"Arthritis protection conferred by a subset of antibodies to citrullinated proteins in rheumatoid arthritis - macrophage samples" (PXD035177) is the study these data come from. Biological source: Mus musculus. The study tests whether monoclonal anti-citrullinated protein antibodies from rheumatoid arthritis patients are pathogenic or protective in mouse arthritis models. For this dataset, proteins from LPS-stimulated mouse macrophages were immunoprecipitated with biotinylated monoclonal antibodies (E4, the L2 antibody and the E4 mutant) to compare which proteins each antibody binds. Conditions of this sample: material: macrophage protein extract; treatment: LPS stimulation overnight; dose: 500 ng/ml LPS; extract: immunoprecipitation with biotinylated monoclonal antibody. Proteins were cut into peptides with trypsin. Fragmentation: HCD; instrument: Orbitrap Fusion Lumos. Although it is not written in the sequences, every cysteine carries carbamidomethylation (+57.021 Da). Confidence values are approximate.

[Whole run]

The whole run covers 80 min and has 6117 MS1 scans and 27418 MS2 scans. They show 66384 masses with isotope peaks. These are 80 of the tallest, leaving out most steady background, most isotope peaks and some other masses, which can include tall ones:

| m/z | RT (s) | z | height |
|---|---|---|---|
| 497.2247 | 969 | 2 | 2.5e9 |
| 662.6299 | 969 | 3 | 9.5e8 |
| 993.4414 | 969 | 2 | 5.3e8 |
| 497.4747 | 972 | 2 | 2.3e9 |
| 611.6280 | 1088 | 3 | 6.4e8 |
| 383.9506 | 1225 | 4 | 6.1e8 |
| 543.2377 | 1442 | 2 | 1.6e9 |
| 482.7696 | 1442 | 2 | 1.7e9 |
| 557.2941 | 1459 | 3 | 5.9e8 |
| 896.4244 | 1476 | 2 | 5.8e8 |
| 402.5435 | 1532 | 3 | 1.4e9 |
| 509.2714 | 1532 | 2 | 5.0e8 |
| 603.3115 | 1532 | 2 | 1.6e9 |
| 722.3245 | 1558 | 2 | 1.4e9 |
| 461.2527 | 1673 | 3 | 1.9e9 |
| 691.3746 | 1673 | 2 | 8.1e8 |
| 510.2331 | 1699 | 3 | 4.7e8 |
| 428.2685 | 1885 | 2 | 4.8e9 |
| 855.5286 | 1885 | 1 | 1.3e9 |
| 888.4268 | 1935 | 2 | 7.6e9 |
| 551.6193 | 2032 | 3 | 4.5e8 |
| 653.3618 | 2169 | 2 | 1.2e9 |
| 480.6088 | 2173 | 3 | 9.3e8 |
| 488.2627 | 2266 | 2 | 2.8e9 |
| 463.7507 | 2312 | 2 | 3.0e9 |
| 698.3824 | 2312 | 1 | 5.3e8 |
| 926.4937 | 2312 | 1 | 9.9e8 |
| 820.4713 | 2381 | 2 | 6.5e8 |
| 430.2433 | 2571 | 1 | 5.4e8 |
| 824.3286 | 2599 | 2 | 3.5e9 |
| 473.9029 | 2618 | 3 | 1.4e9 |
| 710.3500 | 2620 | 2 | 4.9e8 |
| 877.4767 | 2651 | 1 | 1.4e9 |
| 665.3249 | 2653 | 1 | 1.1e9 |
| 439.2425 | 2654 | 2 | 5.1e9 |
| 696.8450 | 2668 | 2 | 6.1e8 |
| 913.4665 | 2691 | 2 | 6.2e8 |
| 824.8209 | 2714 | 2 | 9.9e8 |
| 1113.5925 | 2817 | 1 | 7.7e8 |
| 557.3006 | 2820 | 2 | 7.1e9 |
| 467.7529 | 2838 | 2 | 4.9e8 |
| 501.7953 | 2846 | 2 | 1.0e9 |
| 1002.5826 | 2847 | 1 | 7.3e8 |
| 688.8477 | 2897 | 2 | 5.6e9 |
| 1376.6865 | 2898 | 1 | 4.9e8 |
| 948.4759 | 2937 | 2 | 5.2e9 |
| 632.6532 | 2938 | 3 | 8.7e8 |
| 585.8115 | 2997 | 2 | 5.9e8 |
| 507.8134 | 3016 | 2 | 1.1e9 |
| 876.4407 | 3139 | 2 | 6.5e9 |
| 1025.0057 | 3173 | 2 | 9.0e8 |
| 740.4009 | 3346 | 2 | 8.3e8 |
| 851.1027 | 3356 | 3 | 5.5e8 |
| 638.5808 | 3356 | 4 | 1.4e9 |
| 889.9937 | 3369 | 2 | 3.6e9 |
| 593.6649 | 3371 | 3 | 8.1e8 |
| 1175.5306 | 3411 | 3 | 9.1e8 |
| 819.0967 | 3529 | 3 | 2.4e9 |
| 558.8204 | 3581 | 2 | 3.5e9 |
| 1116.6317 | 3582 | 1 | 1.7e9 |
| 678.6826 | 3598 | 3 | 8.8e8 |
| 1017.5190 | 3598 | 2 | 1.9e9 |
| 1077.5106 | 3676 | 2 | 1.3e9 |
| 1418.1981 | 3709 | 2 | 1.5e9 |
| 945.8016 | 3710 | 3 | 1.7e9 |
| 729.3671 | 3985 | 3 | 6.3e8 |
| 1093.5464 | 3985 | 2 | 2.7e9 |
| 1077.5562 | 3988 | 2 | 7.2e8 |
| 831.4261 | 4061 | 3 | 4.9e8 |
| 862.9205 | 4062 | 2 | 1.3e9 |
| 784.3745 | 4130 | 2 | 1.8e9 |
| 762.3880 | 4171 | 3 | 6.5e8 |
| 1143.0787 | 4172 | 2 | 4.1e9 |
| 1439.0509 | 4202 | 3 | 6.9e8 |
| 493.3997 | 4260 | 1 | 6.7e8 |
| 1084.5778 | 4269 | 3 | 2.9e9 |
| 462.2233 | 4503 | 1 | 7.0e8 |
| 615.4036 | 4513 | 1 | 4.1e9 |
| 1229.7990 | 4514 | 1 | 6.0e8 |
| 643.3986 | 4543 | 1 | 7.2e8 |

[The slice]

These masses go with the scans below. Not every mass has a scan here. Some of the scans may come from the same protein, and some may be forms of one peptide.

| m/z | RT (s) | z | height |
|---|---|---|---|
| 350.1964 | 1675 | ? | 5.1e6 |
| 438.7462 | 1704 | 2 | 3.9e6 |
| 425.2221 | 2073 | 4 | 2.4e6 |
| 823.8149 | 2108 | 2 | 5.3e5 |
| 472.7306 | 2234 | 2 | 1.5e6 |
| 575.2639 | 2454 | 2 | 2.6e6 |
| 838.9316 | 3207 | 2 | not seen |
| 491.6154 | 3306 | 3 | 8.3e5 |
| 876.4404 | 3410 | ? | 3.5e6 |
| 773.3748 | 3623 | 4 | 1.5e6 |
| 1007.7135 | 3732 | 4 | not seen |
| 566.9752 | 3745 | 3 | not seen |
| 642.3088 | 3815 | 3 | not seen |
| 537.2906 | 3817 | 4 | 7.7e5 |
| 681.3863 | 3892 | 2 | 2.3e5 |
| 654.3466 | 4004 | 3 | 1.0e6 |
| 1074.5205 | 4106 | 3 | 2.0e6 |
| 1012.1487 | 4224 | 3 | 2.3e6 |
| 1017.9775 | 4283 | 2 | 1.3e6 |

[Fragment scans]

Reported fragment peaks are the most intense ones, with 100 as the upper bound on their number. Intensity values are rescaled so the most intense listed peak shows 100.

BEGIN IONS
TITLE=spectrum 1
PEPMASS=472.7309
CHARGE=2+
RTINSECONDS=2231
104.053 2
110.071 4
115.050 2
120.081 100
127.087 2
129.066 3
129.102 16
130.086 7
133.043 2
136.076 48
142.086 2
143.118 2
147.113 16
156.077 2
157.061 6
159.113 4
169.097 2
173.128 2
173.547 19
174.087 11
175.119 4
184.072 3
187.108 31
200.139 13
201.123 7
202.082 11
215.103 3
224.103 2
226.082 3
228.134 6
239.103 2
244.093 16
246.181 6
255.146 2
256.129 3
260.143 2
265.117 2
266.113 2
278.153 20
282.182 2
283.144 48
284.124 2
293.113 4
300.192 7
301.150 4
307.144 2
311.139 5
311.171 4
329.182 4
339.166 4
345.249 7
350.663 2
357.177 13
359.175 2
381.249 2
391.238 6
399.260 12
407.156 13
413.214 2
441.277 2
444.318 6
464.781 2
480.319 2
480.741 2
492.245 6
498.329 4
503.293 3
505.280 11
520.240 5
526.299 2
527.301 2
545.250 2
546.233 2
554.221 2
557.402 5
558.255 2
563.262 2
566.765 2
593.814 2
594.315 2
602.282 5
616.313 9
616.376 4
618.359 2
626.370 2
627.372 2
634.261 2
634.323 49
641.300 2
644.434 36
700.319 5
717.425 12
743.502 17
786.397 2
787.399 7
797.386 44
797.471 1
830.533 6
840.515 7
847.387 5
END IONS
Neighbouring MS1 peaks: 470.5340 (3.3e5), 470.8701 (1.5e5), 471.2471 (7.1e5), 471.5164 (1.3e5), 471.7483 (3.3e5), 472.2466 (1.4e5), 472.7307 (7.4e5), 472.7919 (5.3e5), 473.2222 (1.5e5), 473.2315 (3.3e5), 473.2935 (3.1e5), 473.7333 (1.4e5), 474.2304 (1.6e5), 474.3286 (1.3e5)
Fragment assignments: 120.081 imm F; 634.323 y5; 136.076 imm Y; 283.144 a2; 797.386 y6; 278.153 y2; 244.093 int(EN); 147.113 y1; 129.102 y1-H2O; 200.139 int(NI-CO); 407.156 int(YEN); 357.177 int(ENI); 505.280 y4; 616.313 y5-H2O; 130.086 y1-NH3; 391.238 y3; 228.134 int(NI); 520.240 int(YENI); 311.139 b2; 339.166 int(ENI-H2O); 293.113 int(YE); 226.082 int(EN-H2O); 104.053 imm M; 260.143 y2-H2O; 265.117 int(YE-CO); 359.175 int(NIM); 554.221 b4
Possible sequences:
- FYENIMK	99%
From: Dedicator of cytokinesis protein 2 (Dock2, Q8C3J5)

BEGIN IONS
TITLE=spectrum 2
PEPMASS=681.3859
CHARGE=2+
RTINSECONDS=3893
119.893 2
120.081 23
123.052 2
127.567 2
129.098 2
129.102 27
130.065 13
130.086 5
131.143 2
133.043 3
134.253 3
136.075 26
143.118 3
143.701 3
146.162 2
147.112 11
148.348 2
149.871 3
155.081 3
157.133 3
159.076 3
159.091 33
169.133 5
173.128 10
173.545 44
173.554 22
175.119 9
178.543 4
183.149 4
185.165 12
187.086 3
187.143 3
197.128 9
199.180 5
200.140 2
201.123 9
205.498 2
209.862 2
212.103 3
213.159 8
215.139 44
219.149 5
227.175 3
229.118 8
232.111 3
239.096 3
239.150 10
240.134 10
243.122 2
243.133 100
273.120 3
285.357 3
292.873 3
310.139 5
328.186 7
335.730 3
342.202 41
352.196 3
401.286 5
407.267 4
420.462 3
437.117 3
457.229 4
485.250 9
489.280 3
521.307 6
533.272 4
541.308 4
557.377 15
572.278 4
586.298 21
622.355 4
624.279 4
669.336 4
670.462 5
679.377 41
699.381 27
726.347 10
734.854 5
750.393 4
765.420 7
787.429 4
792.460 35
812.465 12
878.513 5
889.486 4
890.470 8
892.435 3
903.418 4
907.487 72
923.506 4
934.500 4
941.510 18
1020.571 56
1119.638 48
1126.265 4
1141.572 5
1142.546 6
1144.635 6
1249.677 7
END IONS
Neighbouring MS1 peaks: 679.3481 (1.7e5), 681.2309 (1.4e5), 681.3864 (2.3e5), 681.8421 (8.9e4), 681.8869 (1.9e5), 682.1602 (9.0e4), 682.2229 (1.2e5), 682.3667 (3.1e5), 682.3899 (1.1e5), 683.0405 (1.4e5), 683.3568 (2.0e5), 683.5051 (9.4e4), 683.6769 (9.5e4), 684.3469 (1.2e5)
Fragment assignments: 243.133 b2; 907.487 y8; 1020.571 y9; 1119.638 y10; 215.139 a2; 342.202 b3; 679.377 y6; 792.460 y7; 129.102 y1-H2O; 120.081 imm F; 185.165 int(VL-CO); 147.112 y1; 201.123 int(EV-CO); 229.118 int(EV); 213.159 int(VL); 328.186 int(VLD); 521.307 y4; 130.086 y1-NH3; 457.229 int(EVLD); 407.267 y3; 622.355 y5; 273.120 int(GTN); 159.076 int(GT)
Possible sequences:
- LEVLDLGTNFIK	99%
From: Toll-like receptor 7 (Tlr7, P58681)
Apparently also in the isolation window: QKPNLGKYDDPPDWQEILTYFR/4 at m/z 681.59, with 175.119 y1; 485.250 y3; 586.298 y4; 699.381 y5; 812.465 y6; 941.510 y7

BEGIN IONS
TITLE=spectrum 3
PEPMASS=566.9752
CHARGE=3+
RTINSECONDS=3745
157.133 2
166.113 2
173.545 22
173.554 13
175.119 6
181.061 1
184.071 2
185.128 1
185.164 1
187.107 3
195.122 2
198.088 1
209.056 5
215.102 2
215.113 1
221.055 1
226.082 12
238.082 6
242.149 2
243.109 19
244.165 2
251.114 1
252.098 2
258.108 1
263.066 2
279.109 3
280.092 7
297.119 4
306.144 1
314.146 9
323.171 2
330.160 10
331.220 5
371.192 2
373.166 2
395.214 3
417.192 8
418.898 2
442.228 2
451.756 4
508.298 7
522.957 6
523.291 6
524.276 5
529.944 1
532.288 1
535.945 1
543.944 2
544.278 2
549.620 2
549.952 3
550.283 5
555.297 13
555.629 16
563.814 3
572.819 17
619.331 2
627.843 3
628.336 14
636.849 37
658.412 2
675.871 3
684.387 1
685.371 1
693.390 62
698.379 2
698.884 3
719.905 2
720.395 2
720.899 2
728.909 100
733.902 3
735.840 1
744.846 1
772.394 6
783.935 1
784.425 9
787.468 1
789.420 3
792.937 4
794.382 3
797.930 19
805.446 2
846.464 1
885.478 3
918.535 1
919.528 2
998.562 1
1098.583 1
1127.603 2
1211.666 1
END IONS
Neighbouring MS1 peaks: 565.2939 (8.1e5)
Fragment assignments: 728.909 y12^2+; 693.390 y11^2+; 636.849 y10^2+; 243.109 b2; 572.819 y9^2+; 628.336 y10-NH3^2+; 226.082 b2-NH3; 314.146 b3; 784.425 y13-NH3^2+; 508.298 y8^2+; 772.394 y6-NH3; 175.119 y1; 331.220 y2; 792.937 y13^2+; 297.119 b3-NH3; 451.756 y7^2+; 627.843 y10-H2O^2+; 885.478 y7-NH3; 563.814 y9-H2O^2+; 789.420 y6; 395.214 y6^2+; 720.899 y12-NH3^2+ iso1; 371.192 int(LQE); 719.905 y12-H2O^2+; 166.113 y2^2+; 1127.603 y9-NH3; 720.395 y12-NH3^2+; 242.149 int(LQ); 442.228 int(ALQE); 157.133 int(AL-CO); 215.113 a2; 258.108 int(QE); 185.128 int(AL); 998.562 y8-NH3; 783.935 y13-H2O^2+
Possible sequences:
- NQALQELISELERR	99%
From: E3 ubiquitin-protein ligase TRIM21 (Trim21, Q62191)

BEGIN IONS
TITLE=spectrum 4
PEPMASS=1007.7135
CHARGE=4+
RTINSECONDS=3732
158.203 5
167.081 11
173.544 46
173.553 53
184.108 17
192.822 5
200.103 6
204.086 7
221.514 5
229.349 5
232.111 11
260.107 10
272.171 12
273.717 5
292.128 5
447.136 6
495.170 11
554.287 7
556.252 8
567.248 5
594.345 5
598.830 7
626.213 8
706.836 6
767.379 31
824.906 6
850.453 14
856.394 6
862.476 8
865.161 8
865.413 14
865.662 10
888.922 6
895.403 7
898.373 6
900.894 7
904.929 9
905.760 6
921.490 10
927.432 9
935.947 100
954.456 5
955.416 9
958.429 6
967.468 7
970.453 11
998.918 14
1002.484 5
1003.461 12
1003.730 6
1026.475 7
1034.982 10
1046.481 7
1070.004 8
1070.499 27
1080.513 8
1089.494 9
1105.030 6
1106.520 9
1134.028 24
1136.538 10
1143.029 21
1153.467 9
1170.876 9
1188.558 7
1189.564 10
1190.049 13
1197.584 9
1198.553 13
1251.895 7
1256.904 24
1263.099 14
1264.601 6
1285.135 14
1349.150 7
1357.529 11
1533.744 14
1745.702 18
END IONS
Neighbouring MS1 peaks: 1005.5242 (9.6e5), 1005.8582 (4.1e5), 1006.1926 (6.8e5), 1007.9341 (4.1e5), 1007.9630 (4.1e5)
Fragment assignments: 767.379 y13^2+; 1070.499 y18^2+ iso1; 1134.028 y20^2+; 1533.744 y13; 232.111 a2; 970.453 y16^2+; 260.107 b2; 1089.494 y9; 1070.004 y18^2+; 556.252 y4; 900.894 b15-NH3^2+; 888.922 y15^2+
Possible sequences:
- QMPYFGEKEVEMYQGAAQYENPPHIYALADSMYR via the M+1 peak	50%
- QMPYFGEKEVEMYQ[Deamidated]GAAQYENPPHIYALADSMYR	5%
- other	45%
The extra dalton could be deamidation or an isotope peak.
From: Unconventional myosin-Ie (Myo1e, E9Q634), if the peptide is right

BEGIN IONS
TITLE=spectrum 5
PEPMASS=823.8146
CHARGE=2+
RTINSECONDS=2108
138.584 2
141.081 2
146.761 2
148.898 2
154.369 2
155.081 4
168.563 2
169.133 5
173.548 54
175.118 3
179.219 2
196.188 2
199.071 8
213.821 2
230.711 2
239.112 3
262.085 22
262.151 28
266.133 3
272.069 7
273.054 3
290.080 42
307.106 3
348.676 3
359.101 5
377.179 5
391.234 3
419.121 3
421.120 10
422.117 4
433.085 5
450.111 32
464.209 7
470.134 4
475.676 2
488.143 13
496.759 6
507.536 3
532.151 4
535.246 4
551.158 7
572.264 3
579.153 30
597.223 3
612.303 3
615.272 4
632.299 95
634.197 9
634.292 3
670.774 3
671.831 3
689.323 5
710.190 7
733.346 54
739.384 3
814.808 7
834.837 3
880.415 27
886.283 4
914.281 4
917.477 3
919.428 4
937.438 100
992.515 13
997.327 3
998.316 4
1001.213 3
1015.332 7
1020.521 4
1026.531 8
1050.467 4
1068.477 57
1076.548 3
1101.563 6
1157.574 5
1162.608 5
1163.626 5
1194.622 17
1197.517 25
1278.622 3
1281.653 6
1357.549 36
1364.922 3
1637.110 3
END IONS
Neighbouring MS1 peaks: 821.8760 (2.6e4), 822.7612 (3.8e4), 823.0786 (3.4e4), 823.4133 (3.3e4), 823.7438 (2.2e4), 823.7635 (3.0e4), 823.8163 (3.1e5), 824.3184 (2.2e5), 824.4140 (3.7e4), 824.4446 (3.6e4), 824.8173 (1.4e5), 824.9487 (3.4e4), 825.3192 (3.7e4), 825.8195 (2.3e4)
Fragment assignments: 937.438 y9; 632.299 y6; 1068.477 y10; 733.346 y7; 290.080 b2; 1357.549 y12; 450.111 b3; 579.153 b4; 262.151 y2; 880.415 y8; 1197.517 y11; 262.085 a2; 421.120 int(CEM); 464.209 y4; 814.808 parent-H2O^2+; 1015.332 b8; 272.069 b2-H2O; 551.158 a4; 710.190 b5; 377.179 y3; 914.281 b7; 422.117 a3; 1050.467 y10-H2O; 919.428 y9-H2O; 615.272 y6-NH3; 886.283 a7; 535.246 y5; 419.121 int(ECE); 175.118 y1; 997.327 b8-H2O
Possible sequences:
- CECEMGFTPASDSR	99%
From: Fibrillin-2 (Fbn2, Q61555)

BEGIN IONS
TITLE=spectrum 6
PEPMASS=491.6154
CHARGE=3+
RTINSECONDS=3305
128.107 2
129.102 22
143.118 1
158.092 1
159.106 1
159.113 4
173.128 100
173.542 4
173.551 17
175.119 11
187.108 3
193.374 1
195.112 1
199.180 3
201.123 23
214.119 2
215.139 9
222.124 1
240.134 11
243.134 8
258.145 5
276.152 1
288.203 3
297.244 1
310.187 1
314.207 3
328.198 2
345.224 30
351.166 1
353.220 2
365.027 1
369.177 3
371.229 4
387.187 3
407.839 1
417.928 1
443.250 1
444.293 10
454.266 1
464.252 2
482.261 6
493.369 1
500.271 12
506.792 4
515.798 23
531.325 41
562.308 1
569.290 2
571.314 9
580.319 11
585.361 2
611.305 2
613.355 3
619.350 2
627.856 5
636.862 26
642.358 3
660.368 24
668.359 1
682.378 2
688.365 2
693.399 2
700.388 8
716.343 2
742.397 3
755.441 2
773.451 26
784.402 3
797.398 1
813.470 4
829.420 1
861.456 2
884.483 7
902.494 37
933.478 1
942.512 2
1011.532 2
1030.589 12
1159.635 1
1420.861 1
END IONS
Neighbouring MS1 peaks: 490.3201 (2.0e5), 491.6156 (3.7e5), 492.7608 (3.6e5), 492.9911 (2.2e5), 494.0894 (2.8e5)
Fragment assignments: 173.128 a2; 531.325 y5; 902.494 y8; 345.224 y3; 636.862 y11^2+; 773.451 y7; 660.368 y6; 201.123 b2; 515.798 y9^2+; 500.271 int(LEKE); 1030.589 y9; 580.319 y10^2+; 240.134 int(EK-H2O); 175.119 y1; 444.293 y4; 215.139 int(LE-CO); 571.314 y10-H2O^2+; 243.134 int(LE); 700.388 b6; 884.483 y8-H2O; 627.856 y11-H2O^2+; 258.145 int(EK); 159.113 int(SV-CO); 506.792 y9-H2O^2+; 813.470 b7; 371.229 int(LEK); 288.203 y2; 387.187 int(EKE); 642.358 y6-H2O; 187.108 int(SV); 314.207 b3; 369.177 int(EKE-H2O); 328.198 y3-NH3; 755.441 y7-H2O; 942.512 b8; 1011.532 b9-H2O; 682.378 b6-H2O; 693.399 y12^2+; 353.220 int(LEK-H2O); 158.092 y1-NH3; 1159.635 y10; 443.250 b4
Possible sequences:
- SLLEKELESVGIR	99%
From: Developmentally-regulated GTP-binding protein 2 (Drg2, Q9QXB9)

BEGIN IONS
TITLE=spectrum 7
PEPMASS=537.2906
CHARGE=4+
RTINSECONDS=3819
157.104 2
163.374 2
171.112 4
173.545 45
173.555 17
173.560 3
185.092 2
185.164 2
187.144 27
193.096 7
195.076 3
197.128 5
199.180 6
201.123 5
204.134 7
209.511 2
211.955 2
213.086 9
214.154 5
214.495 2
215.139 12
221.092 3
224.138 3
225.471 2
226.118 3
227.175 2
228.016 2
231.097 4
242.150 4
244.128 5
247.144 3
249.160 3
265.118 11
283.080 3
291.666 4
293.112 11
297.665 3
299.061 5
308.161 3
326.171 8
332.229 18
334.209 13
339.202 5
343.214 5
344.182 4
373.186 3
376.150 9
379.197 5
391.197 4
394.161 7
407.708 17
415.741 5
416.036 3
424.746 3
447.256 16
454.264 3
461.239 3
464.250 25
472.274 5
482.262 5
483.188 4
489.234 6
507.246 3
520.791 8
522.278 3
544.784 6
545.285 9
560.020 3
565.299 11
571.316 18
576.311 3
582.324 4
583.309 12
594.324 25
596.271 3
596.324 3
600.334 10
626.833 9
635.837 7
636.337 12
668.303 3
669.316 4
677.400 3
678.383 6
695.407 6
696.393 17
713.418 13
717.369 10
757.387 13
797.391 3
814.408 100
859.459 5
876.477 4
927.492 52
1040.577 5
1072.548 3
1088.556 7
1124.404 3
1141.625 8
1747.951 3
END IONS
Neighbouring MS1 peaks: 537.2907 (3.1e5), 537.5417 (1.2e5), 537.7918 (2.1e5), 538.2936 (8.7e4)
Fragment assignments: 814.408 y7; 927.492 y8; 187.144 int(TL-CO); 594.324 y5; 464.250 y8^2+; 332.229 y3; 571.316 y10^2+; 407.708 y7^2+; 696.393 b6-NH3; 447.256 y4; 713.418 b6; 757.387 y6; 215.139 int(TL); 583.309 b5-NH3; 636.337 y11^2+ iso1; 293.112 int(YE); 265.118 int(YE-CO); 600.334 b5; 717.369 y12^2+; 213.086 int(ET-H2O); 626.833 y11-H2O^2+; 376.150 int(YET-H2O); 326.171 int(ETL-H2O); 1141.625 y10; 520.791 y9^2+; 394.161 int(YET); 635.837 y11^2+; 204.134 y2; 1088.556 b9-H2O; 193.096 int(GY-CO); 695.407 b6-H2O; 199.180 int(II-CO); 544.784 b9-H2O^2+; 197.128 int(TL-H2O); 1040.577 y9; 482.262 b4-NH3; 379.197 y6^2+; 244.128 int(DK); 472.274 int(LKET); 859.459 b7-NH3; 214.154 a2; 242.150 b2; 582.324 b5-H2O; 391.197 int(FDK); 171.112 int(IG); 231.097 int(ET); 483.188 int(GYFD); 344.182 int(ETL); 876.477 b7; 291.666 b5-H2O^2+; 297.665 y5^2+; 507.246 int(ETLY); 224.138 b2-H2O; 576.311 y5-H2O; 221.092 int(GY); 227.175 int(II)
Possible sequences:
- QLKETLYETIIGYFDKGK	99%
From: Dedicator of cytokinesis protein 2 (Dock2, Q8C3J5)

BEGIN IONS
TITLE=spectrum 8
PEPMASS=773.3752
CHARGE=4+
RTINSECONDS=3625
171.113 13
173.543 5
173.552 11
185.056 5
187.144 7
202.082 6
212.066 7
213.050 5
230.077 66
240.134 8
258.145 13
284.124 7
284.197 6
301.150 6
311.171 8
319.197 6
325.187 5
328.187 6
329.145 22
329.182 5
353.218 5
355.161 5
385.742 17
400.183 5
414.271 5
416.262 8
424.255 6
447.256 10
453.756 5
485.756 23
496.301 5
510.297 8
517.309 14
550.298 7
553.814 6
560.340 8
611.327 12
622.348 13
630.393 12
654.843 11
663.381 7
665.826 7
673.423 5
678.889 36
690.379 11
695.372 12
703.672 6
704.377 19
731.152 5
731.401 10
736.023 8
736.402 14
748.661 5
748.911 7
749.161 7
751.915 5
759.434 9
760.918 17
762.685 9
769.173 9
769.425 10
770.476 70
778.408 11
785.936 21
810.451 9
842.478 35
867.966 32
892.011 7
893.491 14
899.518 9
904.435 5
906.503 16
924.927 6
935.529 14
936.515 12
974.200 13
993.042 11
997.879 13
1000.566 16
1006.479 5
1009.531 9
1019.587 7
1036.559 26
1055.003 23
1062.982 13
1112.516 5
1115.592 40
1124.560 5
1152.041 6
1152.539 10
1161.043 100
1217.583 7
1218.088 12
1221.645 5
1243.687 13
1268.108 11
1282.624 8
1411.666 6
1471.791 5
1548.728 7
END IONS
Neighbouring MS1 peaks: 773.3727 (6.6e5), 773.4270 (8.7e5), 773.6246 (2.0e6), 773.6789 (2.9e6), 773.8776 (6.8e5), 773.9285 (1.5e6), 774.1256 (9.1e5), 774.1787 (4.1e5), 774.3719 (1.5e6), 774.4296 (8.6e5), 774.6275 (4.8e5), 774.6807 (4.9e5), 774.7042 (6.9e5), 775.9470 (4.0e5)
Fragment assignments: 1161.043 y20^2+; 230.077 b2; 329.145 b3; 517.309 y5; 258.145 int(GVT); 1062.982 y18^2+; 630.393 y6; 1218.088 y21^2+ iso1; 1268.108 y22^2+; 1152.539 y20-NH3^2+; 1009.531 y9; 759.434 y7; 416.262 y4; 1282.624 y12; 240.134 int(GVT-H2O); 212.066 b2-H2O; 1548.728 y14; 1217.583 y21^2+; 924.927 y16^2+; 1411.666 y13; 1152.041 y20-H2O^2+; 301.150 a3; 202.082 a2; 1124.560 y10; 400.183 b4; 329.182 int(AGVT); 213.050 b2-NH3; 1112.516 y19^2+
Possible sequences:
- DNVAGVTLPVFEHYHEGTDSYELTGLAR	99%
From: V-type proton ATPase subunit D (Atp6v1d, P57746)

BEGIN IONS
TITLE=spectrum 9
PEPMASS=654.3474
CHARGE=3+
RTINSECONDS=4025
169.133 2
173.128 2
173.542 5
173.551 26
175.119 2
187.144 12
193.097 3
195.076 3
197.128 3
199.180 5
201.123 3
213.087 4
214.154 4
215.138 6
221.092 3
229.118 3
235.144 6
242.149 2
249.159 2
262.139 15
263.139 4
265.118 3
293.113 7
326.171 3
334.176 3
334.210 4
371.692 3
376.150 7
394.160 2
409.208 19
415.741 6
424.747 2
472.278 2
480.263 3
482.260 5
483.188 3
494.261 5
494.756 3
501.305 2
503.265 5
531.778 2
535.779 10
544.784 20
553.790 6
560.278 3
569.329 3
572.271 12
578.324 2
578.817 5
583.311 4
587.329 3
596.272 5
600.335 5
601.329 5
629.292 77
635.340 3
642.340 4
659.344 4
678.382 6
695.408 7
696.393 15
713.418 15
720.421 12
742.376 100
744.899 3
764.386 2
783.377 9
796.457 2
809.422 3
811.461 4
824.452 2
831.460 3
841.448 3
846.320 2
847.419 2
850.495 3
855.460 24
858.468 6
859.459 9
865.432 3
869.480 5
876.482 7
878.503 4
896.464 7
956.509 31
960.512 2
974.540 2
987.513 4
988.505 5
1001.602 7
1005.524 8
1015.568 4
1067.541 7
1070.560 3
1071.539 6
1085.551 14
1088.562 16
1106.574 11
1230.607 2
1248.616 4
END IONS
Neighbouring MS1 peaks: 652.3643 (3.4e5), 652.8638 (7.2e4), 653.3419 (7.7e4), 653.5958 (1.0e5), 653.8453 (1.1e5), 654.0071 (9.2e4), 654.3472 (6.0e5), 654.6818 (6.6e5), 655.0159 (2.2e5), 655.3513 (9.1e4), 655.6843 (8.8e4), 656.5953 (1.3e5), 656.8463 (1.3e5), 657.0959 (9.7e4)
Compared with scan 7, the neutral mass is about 185.11 Da lighter. The peaks in common include that scan's b2, b5, b6 and b7. Shifted by that mass: that scan's y4 to 262.139 (y2 here), y5 to 409.208 (y3 here), y6 to 572.271 (y4 here), y7 to 629.292 (y5 here), y8 to 742.376 (y6 here).
Fragment assignments: 742.376 y6; 629.292 y5; 956.509 y8; 855.460 y7; 544.784 b9-H2O^2+; 409.208 y3; 1088.562 b9-H2O; 713.418 b6; 696.393 b6-NH3; 262.139 y2; 1085.551 y9; 572.271 y4; 187.144 int(TL-CO); 1106.574 b9; 859.459 b7-NH3; 1005.524 b8; 876.482 b7; 695.408 b6-H2O; 1067.541 y9-H2O; 293.113 int(YE); 376.150 int(YET-H2O); 553.790 b9^2+; 858.468 b7-H2O; 215.138 int(TL); 494.261 b8-H2O^2+; 601.329 b10-H2O^2+; 482.260 b4-NH3; 503.265 b8^2+; 600.335 b5; 988.505 b8-NH3; 987.513 b8-H2O; 1248.616 y10; 214.154 a2; 583.311 b5-NH3; 193.097 int(GY-CO); 334.176 int(IGY); 197.128 int(TL-H2O); 221.092 int(GY); 483.188 int(GYFD); 494.756 b8-NH3^2+; 841.448 b14-H2O^2+; 371.692 y6^2+; 265.118 int(YE-CO); 394.160 int(YET); 242.149 b2; 472.278 int(LKET); 1230.607 y10-H2O
Possible sequences:
- QLKETLYETIIGYFDK	99%
From: Dedicator of cytokinesis protein 2 (Dock2, Q8C3J5)

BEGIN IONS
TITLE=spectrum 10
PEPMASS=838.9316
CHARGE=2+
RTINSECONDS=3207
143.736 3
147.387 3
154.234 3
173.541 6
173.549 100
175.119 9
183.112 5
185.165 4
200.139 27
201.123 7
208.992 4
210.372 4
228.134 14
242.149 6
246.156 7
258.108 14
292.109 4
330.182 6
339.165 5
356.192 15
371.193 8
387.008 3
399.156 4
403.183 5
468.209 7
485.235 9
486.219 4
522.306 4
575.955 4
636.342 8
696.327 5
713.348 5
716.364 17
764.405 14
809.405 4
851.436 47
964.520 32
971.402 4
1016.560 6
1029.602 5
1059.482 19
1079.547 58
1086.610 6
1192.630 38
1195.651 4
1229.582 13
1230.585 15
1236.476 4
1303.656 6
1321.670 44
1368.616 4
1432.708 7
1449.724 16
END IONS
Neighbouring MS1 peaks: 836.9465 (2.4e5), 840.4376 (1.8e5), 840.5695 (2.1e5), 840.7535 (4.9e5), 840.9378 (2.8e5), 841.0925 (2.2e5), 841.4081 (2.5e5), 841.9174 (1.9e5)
Fragment assignments: 1079.547 y9; 851.436 y7; 1321.670 y11; 1192.630 y10; 964.520 y8; 200.139 a2; 716.364 y12-H2O^2+; 1449.724 y12; 356.192 b3; 258.108 int(QE); 228.134 b2; 764.405 y6; 175.119 y1; 485.235 b4; 371.193 int(LQE); 636.342 y5; 246.156 y2; 468.209 b4-NH3; 1432.708 y12-NH3; 201.123 int(LS); 242.149 int(LQ); 1303.656 y11-H2O; 713.348 b6; 339.165 b3-NH3; 183.112 int(LS-H2O); 486.219 int(QELD); 809.405 b7-NH3; 522.306 y4
Possible sequences:
- NLQELDLSQNYLAR	99%
From: Toll-like receptor 7 (Tlr7, P58681)

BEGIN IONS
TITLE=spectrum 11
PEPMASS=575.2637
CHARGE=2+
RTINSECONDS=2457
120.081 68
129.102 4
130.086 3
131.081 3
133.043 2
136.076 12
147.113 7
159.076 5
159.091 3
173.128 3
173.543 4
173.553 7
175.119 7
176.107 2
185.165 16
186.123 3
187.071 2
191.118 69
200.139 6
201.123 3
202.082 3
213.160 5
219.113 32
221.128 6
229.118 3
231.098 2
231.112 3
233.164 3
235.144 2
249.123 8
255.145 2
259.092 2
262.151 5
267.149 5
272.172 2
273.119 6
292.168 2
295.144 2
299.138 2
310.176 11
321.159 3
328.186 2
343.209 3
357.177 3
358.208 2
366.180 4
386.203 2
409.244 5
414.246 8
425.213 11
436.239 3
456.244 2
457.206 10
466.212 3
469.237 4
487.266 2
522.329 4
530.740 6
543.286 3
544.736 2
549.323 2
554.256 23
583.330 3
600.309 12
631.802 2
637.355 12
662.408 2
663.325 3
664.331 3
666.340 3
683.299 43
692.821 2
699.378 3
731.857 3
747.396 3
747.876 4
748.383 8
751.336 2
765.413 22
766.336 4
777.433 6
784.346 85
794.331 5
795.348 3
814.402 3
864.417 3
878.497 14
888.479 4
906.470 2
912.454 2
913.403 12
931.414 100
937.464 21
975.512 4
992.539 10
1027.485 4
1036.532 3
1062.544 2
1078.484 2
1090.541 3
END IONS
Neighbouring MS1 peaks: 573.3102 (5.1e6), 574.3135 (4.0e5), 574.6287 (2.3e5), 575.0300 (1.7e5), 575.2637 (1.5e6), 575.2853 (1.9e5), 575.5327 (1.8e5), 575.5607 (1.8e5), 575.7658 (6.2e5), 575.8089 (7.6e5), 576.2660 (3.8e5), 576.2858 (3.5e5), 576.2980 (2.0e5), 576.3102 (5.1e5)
Fragment assignments: 931.414 y7; 784.346 y6; 191.118 a2; 120.081 imm F; 683.299 y5; 219.113 b2; 554.256 y4; 913.403 y7-H2O; 136.076 imm Y; 425.213 y3; 457.206 y7-H2O^2+; 249.123 int(FT); 175.119 y1; 221.128 int(FT-CO); 530.740 y8-H2O^2+; 267.149 int(FF-CO); 262.151 y2; 366.180 b3; 766.336 y6-H2O; 466.212 y7^2+; 231.112 int(FT-H2O); 231.098 int(TE); 259.092 int(EE); 295.144 int(FF); 1078.484 y8
Possible sequences:
- AFFTEEYSR	99%
From: Dedicator of cytokinesis protein 2 (Dock2, Q8C3J5)
Apparently also in the isolation window: KHPDADSLYVEEVDVGEAAPR/4 at m/z 575.03, with 272.172 y2; 343.209 y3; 414.246 y4; 543.286 y5; 600.309 y6; 699.378 y7; 751.336 b7; 814.402 y8; 864.417 b8; 1027.485 b9

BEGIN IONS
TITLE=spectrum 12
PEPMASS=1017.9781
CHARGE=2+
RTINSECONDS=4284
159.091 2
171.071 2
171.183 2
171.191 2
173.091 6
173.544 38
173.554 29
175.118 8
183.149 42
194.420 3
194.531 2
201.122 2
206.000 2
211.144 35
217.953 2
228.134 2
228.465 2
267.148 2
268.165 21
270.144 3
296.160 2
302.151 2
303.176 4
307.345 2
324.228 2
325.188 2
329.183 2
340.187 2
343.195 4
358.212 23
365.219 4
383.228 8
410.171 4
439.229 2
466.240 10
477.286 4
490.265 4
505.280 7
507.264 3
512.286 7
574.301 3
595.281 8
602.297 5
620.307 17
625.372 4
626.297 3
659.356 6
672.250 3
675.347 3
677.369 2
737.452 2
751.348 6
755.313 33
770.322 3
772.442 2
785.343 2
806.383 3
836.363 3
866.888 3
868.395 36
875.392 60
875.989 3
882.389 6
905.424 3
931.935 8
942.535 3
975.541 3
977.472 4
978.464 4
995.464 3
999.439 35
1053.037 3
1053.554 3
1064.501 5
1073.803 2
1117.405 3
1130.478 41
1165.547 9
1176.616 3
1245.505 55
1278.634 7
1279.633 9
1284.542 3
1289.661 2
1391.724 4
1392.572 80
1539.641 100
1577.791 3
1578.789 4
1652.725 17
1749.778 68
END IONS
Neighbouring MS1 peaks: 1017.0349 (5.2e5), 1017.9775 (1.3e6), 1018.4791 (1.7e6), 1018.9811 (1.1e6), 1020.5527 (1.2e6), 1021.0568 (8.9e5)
Fragment assignments: 1539.641 y11; 1392.572 y10; 1749.778 y13; 875.392 y13^2+; 1245.505 y9; 183.149 int(IP-CO); 1130.478 y8; 868.395 y6; 211.144 int(IP); 999.439 y7; 755.313 y5; 358.212 int(PIF); 268.165 b3-H2O; 1652.725 y12; 620.307 int(PIFFD); 466.240 y3; 595.281 y4; 383.228 b4; 931.935 y14^2+; 175.118 y1; 505.280 int(PIFF); 751.348 int(PIFFDM); 173.091 b2; 625.372 b6-H2O; 410.171 int(FFD); 303.176 y2; 365.219 b4-H2O; 770.322 y11^2+; 324.228 int(IPI); 772.442 b7-H2O
Possible sequences:
- ATIPIFFDMMLCEYQR	99%
From: Dedicator of cytokinesis protein 2 (Dock2, Q8C3J5)

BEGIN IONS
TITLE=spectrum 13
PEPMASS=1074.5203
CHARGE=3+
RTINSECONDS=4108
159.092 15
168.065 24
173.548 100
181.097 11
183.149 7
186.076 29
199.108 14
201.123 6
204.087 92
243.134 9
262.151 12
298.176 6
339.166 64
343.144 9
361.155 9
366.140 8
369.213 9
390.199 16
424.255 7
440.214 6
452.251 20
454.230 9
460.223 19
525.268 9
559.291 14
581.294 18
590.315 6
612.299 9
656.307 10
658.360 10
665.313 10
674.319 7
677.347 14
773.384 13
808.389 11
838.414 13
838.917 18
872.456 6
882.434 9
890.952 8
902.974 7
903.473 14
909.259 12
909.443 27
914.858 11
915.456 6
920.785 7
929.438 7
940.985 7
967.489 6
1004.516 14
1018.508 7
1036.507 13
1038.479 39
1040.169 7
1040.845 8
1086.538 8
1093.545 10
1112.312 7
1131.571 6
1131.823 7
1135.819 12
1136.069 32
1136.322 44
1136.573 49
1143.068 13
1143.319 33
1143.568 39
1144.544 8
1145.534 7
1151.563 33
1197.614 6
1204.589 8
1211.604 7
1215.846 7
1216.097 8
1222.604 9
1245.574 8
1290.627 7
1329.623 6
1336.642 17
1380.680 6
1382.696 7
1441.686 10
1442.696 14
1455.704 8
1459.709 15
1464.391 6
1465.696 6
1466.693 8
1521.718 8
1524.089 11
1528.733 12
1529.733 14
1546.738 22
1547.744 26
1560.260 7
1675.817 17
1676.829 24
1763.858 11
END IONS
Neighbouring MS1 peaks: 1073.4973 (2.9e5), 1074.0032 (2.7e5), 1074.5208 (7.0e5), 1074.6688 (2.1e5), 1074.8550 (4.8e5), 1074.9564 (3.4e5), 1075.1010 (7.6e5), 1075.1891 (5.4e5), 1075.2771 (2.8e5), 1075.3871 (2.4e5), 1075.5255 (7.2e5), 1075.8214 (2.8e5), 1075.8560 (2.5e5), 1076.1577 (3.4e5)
Fragment assignments: 1038.479 y9; 1151.563 y10; 909.443 y8; 1547.744 b13 iso1; 1676.829 y15 iso1; 1546.738 b13; 838.917 y15^2+ iso1; 1675.817 y15; 1336.642 y12; 390.199 y3; 159.092 imm W; 1459.709 b12; 1442.696 b12-H2O iso1; 1529.733 b13-H2O iso1; 677.347 y6; 838.414 y15^2+; 1528.733 b13-H2O; 808.389 y7; 1441.686 b12-H2O; 1222.604 y11; 454.230 int(PLEN); 525.268 int(PLENA); 1466.693 y13 iso1; 1245.574 b10; 1204.589 y11-H2O; 929.438 b7; 590.315 y5; 1465.696 y13; 298.176 int(ISP)
Possible sequences:
- WFEVVHMSQTTISPLENAIETMSTVNEK	99%
From: Dedicator of cytokinesis protein 2 (Dock2, Q8C3J5)

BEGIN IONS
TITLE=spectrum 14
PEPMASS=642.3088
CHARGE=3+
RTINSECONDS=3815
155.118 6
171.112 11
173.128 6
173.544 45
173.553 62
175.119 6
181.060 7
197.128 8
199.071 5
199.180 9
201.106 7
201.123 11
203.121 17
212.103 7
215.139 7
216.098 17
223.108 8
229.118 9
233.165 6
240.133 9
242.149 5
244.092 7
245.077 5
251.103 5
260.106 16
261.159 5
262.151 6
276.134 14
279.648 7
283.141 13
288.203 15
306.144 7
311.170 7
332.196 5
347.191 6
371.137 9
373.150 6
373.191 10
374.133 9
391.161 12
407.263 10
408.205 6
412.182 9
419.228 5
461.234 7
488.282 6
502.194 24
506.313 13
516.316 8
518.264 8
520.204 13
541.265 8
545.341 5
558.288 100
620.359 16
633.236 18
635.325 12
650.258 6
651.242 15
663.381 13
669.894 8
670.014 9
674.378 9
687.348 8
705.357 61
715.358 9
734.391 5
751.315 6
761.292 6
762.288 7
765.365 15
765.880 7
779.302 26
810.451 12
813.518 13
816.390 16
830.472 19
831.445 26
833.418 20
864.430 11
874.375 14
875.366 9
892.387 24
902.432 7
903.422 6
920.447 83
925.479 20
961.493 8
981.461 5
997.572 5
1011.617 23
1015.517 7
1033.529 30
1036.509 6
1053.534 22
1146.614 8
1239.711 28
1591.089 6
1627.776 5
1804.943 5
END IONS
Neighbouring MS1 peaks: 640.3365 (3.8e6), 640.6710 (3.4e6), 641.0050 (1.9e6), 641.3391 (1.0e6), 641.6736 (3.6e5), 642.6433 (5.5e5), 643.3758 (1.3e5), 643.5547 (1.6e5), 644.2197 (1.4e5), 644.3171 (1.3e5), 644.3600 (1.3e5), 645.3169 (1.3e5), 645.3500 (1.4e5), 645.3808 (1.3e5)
Fragment assignments: 558.288 y5; 920.447 y8; 705.357 y6; 1033.529 y9; 779.302 b6; 892.387 b7; 502.194 b4-H2O; 833.418 y7; 633.236 b5-H2O; 216.098 int(SQ); 260.106 int(QM); 816.390 y7-NH3; 651.242 b5; 276.134 int(FQ); 874.375 b7-H2O; 283.141 int(PNA); 520.204 b4; 391.161 int(DFQ); 201.123 int(LS); 373.191 int(MQL); 875.366 b7-NH3; 374.133 b3-H2O; 412.182 int(PNAE); 687.348 y6-H2O; 541.265 y5-NH3; 1146.614 y10; 279.648 y5^2+; 461.234 y4; 212.103 int(PN); 902.432 y8-H2O; 1015.517 y9-H2O; 761.292 b6-H2O; 408.205 y7-H2O^2+; 903.422 y8-NH3; 347.191 y3; 173.128 int(LS-CO); 245.077 b2; 242.149 int(QL)
Possible sequences:
- EDFQMQLLSQFPNAEK	99%
From: Dedicator of cytokinesis protein 2 (Dock2, Q8C3J5)

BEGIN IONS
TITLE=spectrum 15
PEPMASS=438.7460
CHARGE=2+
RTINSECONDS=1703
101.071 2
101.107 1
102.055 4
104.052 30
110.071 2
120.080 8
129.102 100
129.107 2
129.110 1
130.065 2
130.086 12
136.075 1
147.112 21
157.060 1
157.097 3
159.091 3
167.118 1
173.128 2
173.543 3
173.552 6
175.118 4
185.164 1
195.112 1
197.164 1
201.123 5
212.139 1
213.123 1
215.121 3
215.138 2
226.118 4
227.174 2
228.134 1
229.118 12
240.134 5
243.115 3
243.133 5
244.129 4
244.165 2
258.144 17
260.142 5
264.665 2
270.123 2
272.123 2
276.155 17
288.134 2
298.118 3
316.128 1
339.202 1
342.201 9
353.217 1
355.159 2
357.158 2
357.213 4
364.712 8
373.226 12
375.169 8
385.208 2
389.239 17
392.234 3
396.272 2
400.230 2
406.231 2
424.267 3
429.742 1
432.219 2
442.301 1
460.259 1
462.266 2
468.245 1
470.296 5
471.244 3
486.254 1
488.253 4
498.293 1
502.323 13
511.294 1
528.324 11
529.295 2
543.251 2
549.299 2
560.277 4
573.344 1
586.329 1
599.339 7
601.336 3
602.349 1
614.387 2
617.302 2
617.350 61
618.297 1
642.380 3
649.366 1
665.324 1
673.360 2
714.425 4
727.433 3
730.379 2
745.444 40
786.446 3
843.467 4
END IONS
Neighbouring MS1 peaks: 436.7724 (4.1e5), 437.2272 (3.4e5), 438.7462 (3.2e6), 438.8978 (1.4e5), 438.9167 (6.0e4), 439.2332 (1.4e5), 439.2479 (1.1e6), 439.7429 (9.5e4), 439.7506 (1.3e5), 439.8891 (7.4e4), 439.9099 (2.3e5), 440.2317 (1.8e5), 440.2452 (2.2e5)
Fragment assignments: 129.102 y1-H2O; 617.350 y5; 745.444 y6; 104.052 imm M; 147.112 y1; 502.323 y4; 130.086 y1-NH3; 373.226 y6^2+; 364.712 y6-NH3^2+; 375.169 b3; 599.339 y5-H2O; 260.142 b2; 102.055 imm E; 243.115 b2-NH3; 727.433 y6-H2O; 471.244 int(DELL); 730.379 b6; 357.158 b3-H2O; 101.107 imm K; 486.254 int(KDEL); 429.742 parent-H2O^2+
Possible sequences:
- MKDELLK	75%
- other	25%

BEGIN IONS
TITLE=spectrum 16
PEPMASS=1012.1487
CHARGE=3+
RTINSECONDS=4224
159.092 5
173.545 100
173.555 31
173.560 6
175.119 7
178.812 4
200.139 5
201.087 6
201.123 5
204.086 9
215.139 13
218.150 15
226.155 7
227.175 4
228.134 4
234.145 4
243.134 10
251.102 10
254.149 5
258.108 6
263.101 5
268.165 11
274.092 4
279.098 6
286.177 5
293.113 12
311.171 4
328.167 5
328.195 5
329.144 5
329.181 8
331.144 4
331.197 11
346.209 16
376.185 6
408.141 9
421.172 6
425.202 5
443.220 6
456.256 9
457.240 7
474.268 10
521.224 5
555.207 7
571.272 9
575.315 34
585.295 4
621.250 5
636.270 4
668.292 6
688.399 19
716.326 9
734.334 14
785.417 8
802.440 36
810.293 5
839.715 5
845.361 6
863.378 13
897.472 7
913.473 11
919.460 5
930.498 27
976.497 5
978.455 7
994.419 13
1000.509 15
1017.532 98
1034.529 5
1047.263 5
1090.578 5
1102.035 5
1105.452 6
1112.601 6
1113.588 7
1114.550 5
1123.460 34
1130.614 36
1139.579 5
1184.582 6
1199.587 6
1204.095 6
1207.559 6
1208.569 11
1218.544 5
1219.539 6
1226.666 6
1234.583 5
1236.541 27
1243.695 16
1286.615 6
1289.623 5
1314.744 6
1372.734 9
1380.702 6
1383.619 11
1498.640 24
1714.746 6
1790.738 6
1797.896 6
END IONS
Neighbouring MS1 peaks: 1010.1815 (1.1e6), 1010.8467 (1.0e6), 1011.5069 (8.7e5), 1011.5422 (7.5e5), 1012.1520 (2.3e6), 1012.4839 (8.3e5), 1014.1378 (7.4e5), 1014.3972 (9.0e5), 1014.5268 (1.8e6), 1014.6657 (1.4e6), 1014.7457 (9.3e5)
Fragment assignments: 1017.532 y9; 1130.614 y10; 802.440 y7; 575.315 y5; 1123.460 b9; 1236.541 b10; 930.498 y8; 1498.640 b12; 688.399 y6; 346.209 y3; 1243.695 y11; 218.150 y2; 1000.509 y9-NH3; 734.334 b6; 863.378 b7; 994.419 b8; 215.139 a2; 293.113 int(YE); 913.473 y8-NH3; 1383.619 b11; 251.102 int(DY-CO); 474.268 y4; 243.134 b2; 1372.734 y12; 716.326 b6-H2O; 408.141 int(DYE); 571.272 b5; 456.256 y4-H2O; 329.181 y3-NH3; 785.417 y7-NH3; 1113.588 y10-NH3; 555.207 int(FDYE); 457.240 y4-NH3; 1797.896 y15; 201.087 int(AE); 279.098 int(DY); 1105.452 b9-H2O; 1219.539 b10-H2O iso1; 376.185 int(IFD); 845.361 b7-H2O; 1226.666 y11-NH3; 421.172 int(EQY); 1112.601 y10-H2O; 258.108 int(EQ); 1790.738 b14; 263.101 int(FD); 425.202 b4-H2O; 1218.544 b10-H2O; 328.195 y3-H2O; 286.177 a3; 521.224 int(DYEL); 201.123 y2-NH3; 200.139 y2-H2O; 329.144 int(AEQ); 227.175 int(LL); 228.134 int(NL)
Possible sequences:
- ELAEQYEMEIFDYELLSQNLTQQAK via the M+1 peak	99%
From: Dedicator of cytokinesis protein 2 (Dock2, Q8C3J5)

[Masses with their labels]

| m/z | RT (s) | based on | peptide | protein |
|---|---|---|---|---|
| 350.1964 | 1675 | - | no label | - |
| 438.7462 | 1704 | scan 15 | MKDELLK (uncertain) | - |
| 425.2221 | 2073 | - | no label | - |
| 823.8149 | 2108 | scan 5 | CECEMGFTPASDSR | Fbn2 |
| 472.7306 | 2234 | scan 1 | FYENIMK | Dock2 |
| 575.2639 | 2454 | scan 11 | AFFTEEYSR | Dock2 |
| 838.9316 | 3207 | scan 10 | NLQELDLSQNYLAR | Tlr7 |
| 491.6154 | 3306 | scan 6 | SLLEKELESVGIR | Drg2 |
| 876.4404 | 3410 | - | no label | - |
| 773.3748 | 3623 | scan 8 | DNVAGVTLPVFEHYHEGTDSYELTGLAR | Atp6v1d |
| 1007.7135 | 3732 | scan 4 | QMPYFGEKEVEMYQGAAQYENPPHIYALADSMYR via the M+1 peak (uncertain) | Myo1e, if the peptide is right |
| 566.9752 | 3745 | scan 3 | NQALQELISELERR | Trim21 |
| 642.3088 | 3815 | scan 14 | EDFQMQLLSQFPNAEK | Dock2 |
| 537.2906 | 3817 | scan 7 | QLKETLYETIIGYFDKGK | Dock2 |
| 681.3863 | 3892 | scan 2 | LEVLDLGTNFIK | Tlr7 |
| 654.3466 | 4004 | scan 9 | QLKETLYETIIGYFDK | Dock2 |
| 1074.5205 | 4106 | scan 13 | WFEVVHMSQTTISPLENAIETMSTVNEK | Dock2 |
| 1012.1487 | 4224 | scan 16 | ELAEQYEMEIFDYELLSQNLTQQAK via the M+1 peak | Dock2 |
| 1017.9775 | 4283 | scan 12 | ATIPIFFDMMLCEYQR | Dock2 |

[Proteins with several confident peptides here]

- Scans 1, 7, 9, 11, 12, 13, 14 and 16: 8 peptides of Dedicator of cytokinesis protein 2 (Dock2, Q8C3J5). These scans cover residues 1105-1120, 1274-1291, 1302-1333, 1371-1386, 1480-1507 and 1548-1556 of its 1828 residues.
- Scans 2 and 10: 2 peptides of Toll-like receptor 7 (Tlr7, P58681). These scans cover residues 315-328 and 399-410 of its 1050 residues.